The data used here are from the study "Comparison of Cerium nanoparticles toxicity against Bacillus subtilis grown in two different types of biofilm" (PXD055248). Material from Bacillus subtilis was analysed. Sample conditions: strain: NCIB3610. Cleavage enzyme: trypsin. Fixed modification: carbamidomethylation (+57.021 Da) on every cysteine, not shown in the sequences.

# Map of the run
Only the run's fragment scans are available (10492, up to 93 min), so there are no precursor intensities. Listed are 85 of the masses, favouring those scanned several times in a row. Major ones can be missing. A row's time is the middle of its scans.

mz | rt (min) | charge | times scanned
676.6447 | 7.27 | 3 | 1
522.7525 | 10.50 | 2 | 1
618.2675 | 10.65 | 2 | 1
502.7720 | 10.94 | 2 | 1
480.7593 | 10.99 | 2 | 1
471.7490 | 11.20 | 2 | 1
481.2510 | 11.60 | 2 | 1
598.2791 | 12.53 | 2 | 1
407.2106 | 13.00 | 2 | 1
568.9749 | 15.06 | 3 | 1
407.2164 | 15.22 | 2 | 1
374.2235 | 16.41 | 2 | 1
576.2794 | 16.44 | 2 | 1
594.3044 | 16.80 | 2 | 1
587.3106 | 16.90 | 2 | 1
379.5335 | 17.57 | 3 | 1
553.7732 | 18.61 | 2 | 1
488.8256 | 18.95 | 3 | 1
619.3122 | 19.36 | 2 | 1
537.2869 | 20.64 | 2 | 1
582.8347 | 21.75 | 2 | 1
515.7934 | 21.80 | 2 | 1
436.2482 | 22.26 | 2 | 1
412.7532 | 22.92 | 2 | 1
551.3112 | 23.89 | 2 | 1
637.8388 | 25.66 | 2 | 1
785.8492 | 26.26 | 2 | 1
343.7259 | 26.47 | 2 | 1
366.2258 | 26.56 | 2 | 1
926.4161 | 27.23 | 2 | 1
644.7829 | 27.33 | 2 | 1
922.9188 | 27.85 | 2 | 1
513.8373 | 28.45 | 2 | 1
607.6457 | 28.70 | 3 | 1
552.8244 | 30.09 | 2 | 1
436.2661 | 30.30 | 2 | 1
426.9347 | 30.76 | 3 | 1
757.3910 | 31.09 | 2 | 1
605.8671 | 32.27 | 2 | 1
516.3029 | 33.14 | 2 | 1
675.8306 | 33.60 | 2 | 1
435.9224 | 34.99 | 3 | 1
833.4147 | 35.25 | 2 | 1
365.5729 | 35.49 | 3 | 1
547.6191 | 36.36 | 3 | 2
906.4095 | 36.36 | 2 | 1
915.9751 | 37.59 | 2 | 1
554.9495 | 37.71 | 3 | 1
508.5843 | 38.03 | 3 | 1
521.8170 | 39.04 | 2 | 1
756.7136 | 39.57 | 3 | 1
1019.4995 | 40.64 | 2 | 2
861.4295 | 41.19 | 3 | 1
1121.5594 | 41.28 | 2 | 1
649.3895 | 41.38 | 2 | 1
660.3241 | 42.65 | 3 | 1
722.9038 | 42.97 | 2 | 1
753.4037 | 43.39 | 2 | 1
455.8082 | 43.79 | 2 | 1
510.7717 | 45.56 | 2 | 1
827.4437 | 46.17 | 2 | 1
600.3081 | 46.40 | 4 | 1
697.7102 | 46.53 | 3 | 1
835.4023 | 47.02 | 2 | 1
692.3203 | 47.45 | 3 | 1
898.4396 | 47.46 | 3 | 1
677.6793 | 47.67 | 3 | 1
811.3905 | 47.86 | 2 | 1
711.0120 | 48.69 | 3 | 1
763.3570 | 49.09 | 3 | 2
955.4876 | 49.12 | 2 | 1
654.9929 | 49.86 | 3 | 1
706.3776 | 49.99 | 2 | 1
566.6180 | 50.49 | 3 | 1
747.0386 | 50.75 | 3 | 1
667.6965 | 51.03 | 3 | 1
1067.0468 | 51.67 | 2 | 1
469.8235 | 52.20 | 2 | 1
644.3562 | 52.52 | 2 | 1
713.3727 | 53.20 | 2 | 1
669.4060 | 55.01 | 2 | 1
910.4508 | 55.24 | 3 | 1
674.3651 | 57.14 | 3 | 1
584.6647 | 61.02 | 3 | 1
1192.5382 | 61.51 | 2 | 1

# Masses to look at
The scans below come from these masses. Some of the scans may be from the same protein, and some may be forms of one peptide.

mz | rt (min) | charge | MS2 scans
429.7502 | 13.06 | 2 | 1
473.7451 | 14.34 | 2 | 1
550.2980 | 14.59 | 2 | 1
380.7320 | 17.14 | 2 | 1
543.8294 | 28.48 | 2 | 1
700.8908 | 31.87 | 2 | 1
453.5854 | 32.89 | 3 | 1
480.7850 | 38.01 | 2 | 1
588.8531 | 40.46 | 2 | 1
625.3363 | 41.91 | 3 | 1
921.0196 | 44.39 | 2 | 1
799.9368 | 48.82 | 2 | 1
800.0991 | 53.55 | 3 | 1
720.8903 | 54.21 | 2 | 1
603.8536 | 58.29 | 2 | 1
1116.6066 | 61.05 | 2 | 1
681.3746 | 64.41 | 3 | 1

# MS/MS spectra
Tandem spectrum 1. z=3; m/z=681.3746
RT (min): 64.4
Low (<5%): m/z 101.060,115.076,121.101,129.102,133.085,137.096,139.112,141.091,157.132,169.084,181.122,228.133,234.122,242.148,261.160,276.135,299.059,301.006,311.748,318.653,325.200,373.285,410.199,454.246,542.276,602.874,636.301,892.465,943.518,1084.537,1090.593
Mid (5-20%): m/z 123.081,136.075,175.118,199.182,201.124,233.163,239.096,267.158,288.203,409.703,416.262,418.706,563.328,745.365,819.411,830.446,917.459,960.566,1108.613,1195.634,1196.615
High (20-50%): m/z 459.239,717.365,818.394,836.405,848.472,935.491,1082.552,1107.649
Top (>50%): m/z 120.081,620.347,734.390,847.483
Sequence: KENTYVTVFLLNGFQLR (very strong)
Peak assignments:
mz,ion
734.390,y6
120.081,Imm-F
847.483,y7
620.347,y5
935.491,b8
1082.552,b9
818.394,b7-H2O
1107.649,y9
459.239,b8-H2O++
836.405,b7
717.365,b6-H2O
960.566,y8
1195.634,b10
563.328,y4
409.703,b7-H2O++
830.446,y7-NH3
416.262,y3
175.118,y1
288.203,y2
233.163,int FL-CO
917.459,b8-H2O
136.075,Imm-Y
418.706,b7++
201.124,int VT
636.301,b5
943.518,y8-NH3
228.133,int LN
318.653,b5++
261.160,int FL
1090.593,y9-NH3
410.199,b7-NH3++
276.135,int FQ
242.148,int QL

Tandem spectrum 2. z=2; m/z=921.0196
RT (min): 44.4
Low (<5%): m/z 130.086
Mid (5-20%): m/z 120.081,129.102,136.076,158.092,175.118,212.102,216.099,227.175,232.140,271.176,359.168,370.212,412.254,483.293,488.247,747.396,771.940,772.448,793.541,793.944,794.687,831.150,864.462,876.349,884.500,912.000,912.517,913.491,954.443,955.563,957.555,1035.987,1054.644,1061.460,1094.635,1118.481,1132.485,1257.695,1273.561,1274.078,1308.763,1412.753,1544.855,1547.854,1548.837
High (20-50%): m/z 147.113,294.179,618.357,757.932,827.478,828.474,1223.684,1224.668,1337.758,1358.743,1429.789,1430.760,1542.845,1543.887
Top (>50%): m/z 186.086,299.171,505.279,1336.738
Sequence: NAIIATGSRPIELPNFK (very strong)
Peak assignments:
mz,ion
299.171,b3
505.279,y4
186.086,b2
1336.738,b13
1429.789,y13
1223.684,b12
1542.845,y14
294.179,y2
618.357,y5
828.474,y15++
1358.743,y12
147.113,y1
212.102,int PN
1257.695,y11
158.092,a2
912.517,precursor-NH3++
412.254,b4
129.102,y1-H2O
884.500,b9
271.176,a3
488.247,y4-NH3
772.448,y14++ isotope
120.081,Imm-F
1308.763,a13
771.940,y14++
957.555,y8
483.293,b5
912.000,precursor-H2O++
747.396,y6
1094.635,b11
1547.854,b15
1412.753,y13-NH3
227.175,int II
130.086,y1-NH3

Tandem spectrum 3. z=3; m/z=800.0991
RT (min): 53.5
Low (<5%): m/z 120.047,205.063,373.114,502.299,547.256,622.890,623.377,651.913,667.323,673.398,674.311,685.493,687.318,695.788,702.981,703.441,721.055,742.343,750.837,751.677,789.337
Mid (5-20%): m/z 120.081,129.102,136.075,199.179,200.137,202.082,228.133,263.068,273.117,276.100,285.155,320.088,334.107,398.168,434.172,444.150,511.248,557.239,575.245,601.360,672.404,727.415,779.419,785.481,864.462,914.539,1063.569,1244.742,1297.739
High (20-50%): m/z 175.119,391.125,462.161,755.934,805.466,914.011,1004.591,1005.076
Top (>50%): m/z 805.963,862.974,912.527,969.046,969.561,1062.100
Sequence: AGM(+15.99)DALVDVGRPSSIQLAVLVDR (very strong)
Peak assignments:
mz,ion
912.527,y17++
862.974,y16++
969.046,y18++
805.963,y15++ isotope
1062.100,y20++
805.466,y15++
755.934,y14++
1004.591,y19++
175.119,y1
462.161,b5
391.125,b4
276.100,b3
575.245,b6
672.404,y6
511.248,b6-CH4SO
273.117,y2-NH3
785.481,y7
601.360,y5
1297.739,y12
334.107,int M(+15.99)DA
557.239,b6-H2O
320.088,int GM(+15.99)D
444.150,b5-H2O
263.068,int M(+15.99)D
727.415,y13++
502.299,y4
674.311,b7
789.337,b8
205.063,int GM(+15.99)
373.114,b4-H2O

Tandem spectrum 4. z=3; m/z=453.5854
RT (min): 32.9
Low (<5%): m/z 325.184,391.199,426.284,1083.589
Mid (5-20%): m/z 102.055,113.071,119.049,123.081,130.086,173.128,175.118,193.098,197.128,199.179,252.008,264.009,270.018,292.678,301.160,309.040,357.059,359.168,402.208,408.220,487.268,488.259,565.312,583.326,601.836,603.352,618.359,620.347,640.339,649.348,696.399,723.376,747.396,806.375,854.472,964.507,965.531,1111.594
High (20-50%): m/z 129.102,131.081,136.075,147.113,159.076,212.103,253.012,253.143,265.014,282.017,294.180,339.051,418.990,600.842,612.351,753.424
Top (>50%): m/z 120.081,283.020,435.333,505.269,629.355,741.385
Relative to scan 2, the neutral mass is about 482.29 Da lighter. Recurring here: that scan's y1, y2, y4, y5 and y6. Shifted by that mass: that scan's b9 to 402.208 (b4 here), b11 to 612.351 (b6 here), b12 to 741.385 (b7 here).
Sequence: TGSRPIELPNFK (very strong)
Peak assignments:
mz,ion
629.355,y11++
505.269,y4
120.081,Imm-F
741.385,b7
129.102,y1-H2O
600.842,y10++
294.180,y2
147.113,y1
131.081,a2
253.143,y4++
612.351,b6
159.076,b2
212.103,int PN
618.359,y5
130.086,y1-NH3
487.268,y4-H2O
723.376,b7-H2O
102.055,Imm-E
620.347,y11-H2O++
854.472,b8
408.220,y3
359.168,int PNF
488.259,y4-NH3
193.098,b4-NH3++
301.160,int GSR
402.208,b4
747.396,y6
391.199,y3-NH3
325.184,int LPN

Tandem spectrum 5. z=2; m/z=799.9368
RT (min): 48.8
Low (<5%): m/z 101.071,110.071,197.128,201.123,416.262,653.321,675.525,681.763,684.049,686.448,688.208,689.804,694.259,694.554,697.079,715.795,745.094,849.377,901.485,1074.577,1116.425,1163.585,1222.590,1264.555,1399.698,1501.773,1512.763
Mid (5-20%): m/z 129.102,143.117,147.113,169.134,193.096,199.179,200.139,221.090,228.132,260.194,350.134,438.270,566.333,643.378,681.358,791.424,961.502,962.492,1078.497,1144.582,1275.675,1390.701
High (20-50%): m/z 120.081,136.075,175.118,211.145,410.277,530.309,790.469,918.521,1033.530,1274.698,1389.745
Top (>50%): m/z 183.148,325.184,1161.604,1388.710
Sequence: PINIQDQFLNQIR (very strong)
Peak assignments:
mz,ion
325.184,b3
183.148,a2
1161.604,y9
1388.710,y11
1033.530,y8
211.145,b2
918.521,y7
1274.698,y10
120.081,Imm-F
175.118,y1
530.309,y4
790.469,y6
410.277,a4
438.270,b4
643.378,y5
200.139,int IN-CO
228.132,int IN
791.424,precursor-NH3++
1144.582,y9-NH3
566.333,b5
681.358,b6
101.071,Imm-Q
901.485,y7-NH3
416.262,y3

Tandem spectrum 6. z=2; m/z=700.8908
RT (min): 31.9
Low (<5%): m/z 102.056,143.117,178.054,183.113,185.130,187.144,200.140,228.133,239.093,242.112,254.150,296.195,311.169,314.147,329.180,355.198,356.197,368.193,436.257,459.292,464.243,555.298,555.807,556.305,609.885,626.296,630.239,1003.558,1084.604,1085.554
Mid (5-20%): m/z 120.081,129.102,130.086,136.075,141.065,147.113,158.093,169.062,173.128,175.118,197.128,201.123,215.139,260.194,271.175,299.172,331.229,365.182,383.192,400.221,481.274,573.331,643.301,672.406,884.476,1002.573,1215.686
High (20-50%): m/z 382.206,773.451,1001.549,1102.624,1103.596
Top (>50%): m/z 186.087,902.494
Sequence: ANITVETVNQAIK (very strong)
Peak assignments:
mz,ion
186.087,b2
902.494,y8
1102.624,y10
1001.549,y9
773.451,y7
382.206,b4-H2O
299.172,b3
400.221,b4
169.062,b2-NH3
147.113,y1
573.331,y5
215.139,int IT
129.102,y1-H2O
201.123,int TV
672.406,y6
271.175,a3
383.192,b4-NH3
481.274,b5-H2O
130.086,y1-NH3
173.128,int TV-CO
260.194,y2
197.128,int IT-H2O
331.229,y3
1215.686,y11
884.476,y8-H2O
158.093,a2
311.169,int NIT-H2O
228.133,int NI
314.147,int NQA
200.140,int NI-CO
102.056,Imm-E
187.144,int IT-CO
556.305,y5-NH3
183.113,int TV-H2O
459.292,y4
1084.604,y10-H2O
329.180,int NIT
185.130,int AI

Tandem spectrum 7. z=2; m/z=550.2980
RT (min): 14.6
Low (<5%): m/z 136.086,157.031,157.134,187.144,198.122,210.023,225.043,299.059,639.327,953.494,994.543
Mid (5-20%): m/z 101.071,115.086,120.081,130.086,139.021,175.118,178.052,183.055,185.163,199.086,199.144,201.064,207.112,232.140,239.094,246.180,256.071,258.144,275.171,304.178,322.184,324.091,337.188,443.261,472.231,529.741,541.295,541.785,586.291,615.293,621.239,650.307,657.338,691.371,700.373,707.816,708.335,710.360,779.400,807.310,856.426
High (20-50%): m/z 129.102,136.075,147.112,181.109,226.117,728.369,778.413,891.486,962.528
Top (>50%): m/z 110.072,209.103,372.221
Sequence: HAISTFAPQK (very strong)
Peak assignments:
mz,ion
209.103,b2
110.072,Imm-H
372.221,y3
129.102,y1-H2O
891.486,y8
226.117,int PQ
181.109,a2
728.369,b7
962.528,y9
147.112,y1
778.413,y7
304.178,b3-H2O
130.086,y1-NH3
322.184,b3
337.188,y6-H2O++
657.338,b6
443.261,y4
258.144,y2-NH3
541.295,precursor-H2O++
541.785,precursor-NH3++
101.071,Imm-Q
700.373,a7
120.081,Imm-F
275.171,y2
710.360,b7-H2O
691.371,y6
639.327,b6-H2O
198.122,int PQ-CO
953.494,b9

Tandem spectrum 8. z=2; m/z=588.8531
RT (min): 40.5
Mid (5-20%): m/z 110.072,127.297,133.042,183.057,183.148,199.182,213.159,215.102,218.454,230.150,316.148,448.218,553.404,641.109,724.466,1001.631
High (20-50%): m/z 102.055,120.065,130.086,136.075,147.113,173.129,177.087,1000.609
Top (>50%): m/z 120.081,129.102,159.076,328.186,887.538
Sequence: KLVVIGGGYIGT (strong)
Peak assignments:
mz,ion
159.076,y2-H2O
887.538,b9
136.075,Imm-Y
177.087,y2
102.055,y1-H2O
1000.609,b10
120.065,y1
724.466,b8
213.159,int LV
553.404,b5

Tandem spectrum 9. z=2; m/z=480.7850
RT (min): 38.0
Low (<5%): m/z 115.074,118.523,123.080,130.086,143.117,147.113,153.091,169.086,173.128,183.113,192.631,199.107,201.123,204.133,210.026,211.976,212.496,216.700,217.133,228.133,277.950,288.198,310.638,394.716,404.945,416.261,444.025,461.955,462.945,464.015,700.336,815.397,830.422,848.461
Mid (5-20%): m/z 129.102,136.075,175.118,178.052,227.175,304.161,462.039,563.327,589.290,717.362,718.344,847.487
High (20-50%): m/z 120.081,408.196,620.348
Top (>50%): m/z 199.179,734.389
Against scan 1, this peptide measures about 1081.55 Da lighter. The peaks in common include that scan's y1, y2, y3, y4, y5, y6 and y7.
Sequence: LLNGFQLR (very strong)
Peak assignments:
mz,ion
734.389,y6
199.179,a2
620.348,y5
120.081,Imm-F
847.487,y7
227.175,b2
717.362,y6-NH3
175.118,y1
563.327,y4
416.261,y3
288.198,y2
228.133,int LN

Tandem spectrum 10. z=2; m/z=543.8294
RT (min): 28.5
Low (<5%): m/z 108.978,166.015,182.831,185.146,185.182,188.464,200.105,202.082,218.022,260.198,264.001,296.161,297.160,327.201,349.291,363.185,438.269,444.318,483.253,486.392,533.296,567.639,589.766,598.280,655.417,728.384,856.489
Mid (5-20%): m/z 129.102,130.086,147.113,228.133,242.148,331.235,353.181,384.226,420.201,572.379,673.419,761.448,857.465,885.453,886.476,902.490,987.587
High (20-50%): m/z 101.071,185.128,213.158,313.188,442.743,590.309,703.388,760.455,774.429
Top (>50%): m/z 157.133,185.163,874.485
Sequence: VLNSTGALALK (very strong)
Peak assignments:
mz,ion
185.163,a2
874.485,y9
213.158,b2
760.455,y8
572.379,y6
147.113,y1
673.419,y7
857.465,y9-NH3
331.235,y3
228.133,int LN
987.587,y10
130.086,y1-NH3
129.102,y1-H2O
242.148,int GAL
327.201,b3
260.198,y2
444.318,y4
202.082,int NS
655.417,y7-H2O
856.489,y9-H2O
Likely co-fragmented peptide: ALQALGLGSEK (2+, m/z 543.81): b2 185.128, b3 313.188, y3 363.185, b4 384.226, y5 533.296, y9 902.490

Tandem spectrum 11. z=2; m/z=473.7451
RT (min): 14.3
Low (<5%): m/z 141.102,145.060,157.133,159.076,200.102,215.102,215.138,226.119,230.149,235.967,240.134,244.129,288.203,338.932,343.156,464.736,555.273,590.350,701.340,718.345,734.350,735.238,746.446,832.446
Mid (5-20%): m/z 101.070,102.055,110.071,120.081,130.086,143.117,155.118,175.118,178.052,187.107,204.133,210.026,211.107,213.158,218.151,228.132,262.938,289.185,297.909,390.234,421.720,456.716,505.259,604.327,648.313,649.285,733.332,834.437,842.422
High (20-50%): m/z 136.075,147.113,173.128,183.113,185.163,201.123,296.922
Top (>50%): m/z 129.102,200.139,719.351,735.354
Sequence: NLDIQSEK (strong)
Peak assignments:
mz,ion
200.139,a2
129.102,y1-H2O
719.351,y6
147.113,y1
130.086,y1-NH3
604.327,y5
228.132,b2
102.055,Imm-E
101.070,Imm-Q
211.107,b2-NH3
464.736,precursor-H2O++
832.446,y7
701.340,y6-H2O
343.156,b3

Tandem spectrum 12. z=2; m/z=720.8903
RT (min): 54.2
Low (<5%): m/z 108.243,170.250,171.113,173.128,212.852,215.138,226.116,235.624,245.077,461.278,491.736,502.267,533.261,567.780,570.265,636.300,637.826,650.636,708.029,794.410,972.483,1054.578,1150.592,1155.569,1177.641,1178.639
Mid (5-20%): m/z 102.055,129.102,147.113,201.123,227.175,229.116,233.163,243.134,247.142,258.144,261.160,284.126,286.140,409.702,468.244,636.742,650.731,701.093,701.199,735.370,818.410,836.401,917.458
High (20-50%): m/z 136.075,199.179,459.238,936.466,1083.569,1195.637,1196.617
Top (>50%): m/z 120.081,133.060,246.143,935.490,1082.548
Against scan 1, this peptide measures about 601.34 Da lighter. Recurring here: that scan's b5, b7, b8, b9 and b10. Shifted by that mass: scan 1's y7 to 246.143 (y2 here).
Sequence: KENTYVTVFLLN (very strong)
Peak assignments:
mz,ion
120.081,Imm-F
1082.548,b9
935.490,b8
133.060,y1
246.143,y2
1195.637,b10
199.179,int LL-CO
459.238,b8-H2O++
136.075,Imm-Y
227.175,int LL
409.702,b7-H2O++
229.116,y2-NH3
818.410,b7-H2O
261.160,int FL
836.401,b7
735.370,b6
247.142,int VF
258.144,b2
201.123,int VT
102.055,Imm-E
468.244,b8++
917.458,b8-H2O
233.163,int FL-CO
1178.639,b10-H2O isotope
1177.641,b10-H2O
636.300,b5
533.261,b9-NH3++
173.128,int VT-CO
461.278,int TVFL

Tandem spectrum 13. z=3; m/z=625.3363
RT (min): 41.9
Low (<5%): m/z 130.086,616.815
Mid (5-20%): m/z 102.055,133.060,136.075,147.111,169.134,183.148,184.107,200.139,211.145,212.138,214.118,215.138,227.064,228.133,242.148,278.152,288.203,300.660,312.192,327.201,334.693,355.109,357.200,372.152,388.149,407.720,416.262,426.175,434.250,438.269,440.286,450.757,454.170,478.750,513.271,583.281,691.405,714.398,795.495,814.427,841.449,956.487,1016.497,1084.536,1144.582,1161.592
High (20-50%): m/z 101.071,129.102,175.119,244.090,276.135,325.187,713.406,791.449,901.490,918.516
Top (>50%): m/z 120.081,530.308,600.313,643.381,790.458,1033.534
Relative to scan 5, this peptide measures about 275.13 Da heavier. Recurring here: that scan's y1, y3, y4, y5, y6, y7, y8 and y9. Shifted by that mass: scan 5's b3 to 600.313 (b5 here), b4 to 713.406 (b6 here), b5 to 841.449 (b7 here), b6 to 956.487 (b8 here).
Sequence: M(+15.99)KPINIQDQFLNQIR (very strong)
Peak assignments:
mz,ion
643.381,y5
790.458,y6
1033.534,y8
530.308,y4
600.313,b5
120.081,Imm-F
175.119,y1
101.071,Imm-Q
918.516,y7
713.406,b6
244.090,int QD
276.135,b2
901.490,y7-NH3
325.187,int PIN
583.281,b5-NH3
183.148,int PI-CO
438.269,int PINI
416.262,y3
1161.592,y9
288.203,y2
212.138,b2-CH4SO
200.139,int IN-CO
1016.497,y8-NH3
956.487,b8
300.660,b5++
228.133,int IN
242.148,int IQ
357.200,b6++
841.449,b7
1144.582,y9-NH3
211.145,int PI
372.152,int QDQ
1084.536,b9
478.750,b8++
513.271,y4-NH3

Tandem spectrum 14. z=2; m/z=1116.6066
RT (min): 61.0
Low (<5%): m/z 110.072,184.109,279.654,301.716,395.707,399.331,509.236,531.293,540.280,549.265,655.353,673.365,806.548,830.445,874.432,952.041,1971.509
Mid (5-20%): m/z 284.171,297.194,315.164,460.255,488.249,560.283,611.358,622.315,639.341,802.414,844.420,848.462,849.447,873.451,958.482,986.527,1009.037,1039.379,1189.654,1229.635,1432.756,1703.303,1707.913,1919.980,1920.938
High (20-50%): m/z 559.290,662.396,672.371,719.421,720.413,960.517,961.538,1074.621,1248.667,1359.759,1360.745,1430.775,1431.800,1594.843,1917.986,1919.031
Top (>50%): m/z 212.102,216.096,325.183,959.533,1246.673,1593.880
Sequence: TNVPNIYAIGDIIEGPPLAHK (very strong)
Peak assignments:
mz,ion
1246.673,y12
216.096,b2
212.102,int PN
1593.880,y15
325.183,int PNI
959.533,y18++
1359.759,y13
719.421,y7
1430.775,y14
559.290,int PNIYA
961.538,y9
1074.621,y10
662.396,y6
672.371,int PNIYAI
848.462,y8
488.249,int PNIY
639.341,b6
315.164,b3
284.171,y2
802.414,b7
873.451,b8
1189.654,y11
622.315,b6-NH3
986.527,b9
1229.635,y12-NH3
830.445,y8-H2O
509.236,b5-NH3
184.109,int PN-CO
110.072,Imm-H

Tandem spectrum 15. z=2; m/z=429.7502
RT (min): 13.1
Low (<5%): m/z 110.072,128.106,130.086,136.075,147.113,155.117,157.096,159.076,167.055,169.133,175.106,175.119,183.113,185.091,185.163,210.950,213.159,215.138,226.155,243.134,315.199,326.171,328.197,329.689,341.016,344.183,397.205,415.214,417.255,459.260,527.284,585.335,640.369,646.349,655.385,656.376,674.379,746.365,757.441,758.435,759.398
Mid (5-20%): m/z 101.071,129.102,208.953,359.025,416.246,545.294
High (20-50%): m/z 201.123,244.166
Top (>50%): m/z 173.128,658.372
Sequence: TVIETAPK (very strong)
Peak assignments:
mz,ion
173.128,a2
658.372,y6
244.166,y2
201.123,b2
545.294,y5
416.246,y4
129.102,y1-H2O
226.155,y2-H2O
315.199,y3
243.134,int IE
147.113,y1
185.163,int VI-CO
130.086,y1-NH3
527.284,y5-H2O
757.441,y7
215.138,int IE-CO
640.369,y6-H2O
329.689,y6++
415.214,int IETA
213.159,int VI
183.113,b2-H2O

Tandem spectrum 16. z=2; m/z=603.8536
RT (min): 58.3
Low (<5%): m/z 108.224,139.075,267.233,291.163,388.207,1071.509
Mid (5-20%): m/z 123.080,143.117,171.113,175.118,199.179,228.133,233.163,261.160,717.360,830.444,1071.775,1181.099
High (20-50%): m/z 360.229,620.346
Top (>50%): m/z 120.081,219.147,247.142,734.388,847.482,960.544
Compared with scan 9, the neutral mass is about 246.14 Da heavier. The peaks in common include that scan's y1, y5, y6 and y7.
Sequence: VFLLNGFQLR (very strong)
Peak assignments:
mz,ion
247.142,b2
734.388,y6
847.482,y7
219.147,a2
120.081,Imm-F
960.544,y8
620.346,y5
360.229,b3
175.118,y1
261.160,int FL
228.133,int LN
717.360,y6-NH3
830.444,y7-NH3
233.163,int FL-CO

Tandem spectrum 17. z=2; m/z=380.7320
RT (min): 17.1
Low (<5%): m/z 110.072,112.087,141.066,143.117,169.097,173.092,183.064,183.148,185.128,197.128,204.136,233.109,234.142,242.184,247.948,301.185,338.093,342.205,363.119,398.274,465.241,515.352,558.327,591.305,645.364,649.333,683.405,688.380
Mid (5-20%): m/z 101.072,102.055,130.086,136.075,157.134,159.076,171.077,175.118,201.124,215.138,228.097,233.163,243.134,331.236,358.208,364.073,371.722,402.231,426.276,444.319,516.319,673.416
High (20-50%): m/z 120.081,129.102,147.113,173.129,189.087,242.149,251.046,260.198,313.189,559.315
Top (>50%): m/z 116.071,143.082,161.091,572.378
Against scan 10, this peptide measures about 326.19 Da lighter. Shared peaks include that scan's y1, y2, y3, y4 and y6.
Sequence: STGALALK (very strong)
Peak assignments:
mz,ion
572.378,y6
161.091,a2
129.102,y1-H2O
313.189,int GALA
147.113,y1
189.087,b2
260.198,y2
242.149,int GAL
331.236,y3
130.086,y1-NH3
371.722,precursor-H2O++
444.319,y4
171.077,b2-H2O
228.097,b3-H2O
515.352,y5

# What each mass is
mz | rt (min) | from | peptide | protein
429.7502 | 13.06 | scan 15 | TVIETAPK | yugJ (or a close relative)
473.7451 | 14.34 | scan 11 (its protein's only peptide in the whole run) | NLDIQSEK | ispH (rests on one peptide)
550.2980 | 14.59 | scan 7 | HAISTFAPQK | hfq
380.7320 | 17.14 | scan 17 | STGALALK | pdhD
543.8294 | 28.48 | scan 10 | VLNSTGALALK | pdhD
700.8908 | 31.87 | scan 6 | ANITVETVNQAIK | ytoQ
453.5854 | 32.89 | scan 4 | TGSRPIELPNFK | pdhD
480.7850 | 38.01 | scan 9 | LLNGFQLR | hfq
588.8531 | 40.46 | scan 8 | KLVVIGGGYIGT | pdhD
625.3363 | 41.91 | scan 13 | M(+15.99)KPINIQDQFLNQIR | hfq
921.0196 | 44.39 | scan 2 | NAIIATGSRPIELPNFK | pdhD
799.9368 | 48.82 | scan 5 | PINIQDQFLNQIR | hfq
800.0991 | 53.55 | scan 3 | AGM(+15.99)DALVDVGRPSSIQLAVLVDR | pyrR
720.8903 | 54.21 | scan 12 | KENTYVTVFLLN | hfq
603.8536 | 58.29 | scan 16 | VFLLNGFQLR | hfq
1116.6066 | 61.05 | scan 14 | TNVPNIYAIGDIIEGPPLAHK | pdhD
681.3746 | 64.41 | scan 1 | KENTYVTVFLLNGFQLR | hfq

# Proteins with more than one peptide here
- Scans 1, 5, 7, 9, 12, 13 and 16: 7 peptides of RNA-binding protein Hfq (hfq, O31796). These scans cover residues 1-32 and 57-66 of its 73 residues.
- Scans 2, 4, 8, 10, 14 and 17: 6 peptides of Dihydrolipoyl dehydrogenase (pdhD, P21880). These scans cover residues 142-158, 163-173, 178-189 and 305-325 of its 470 residues.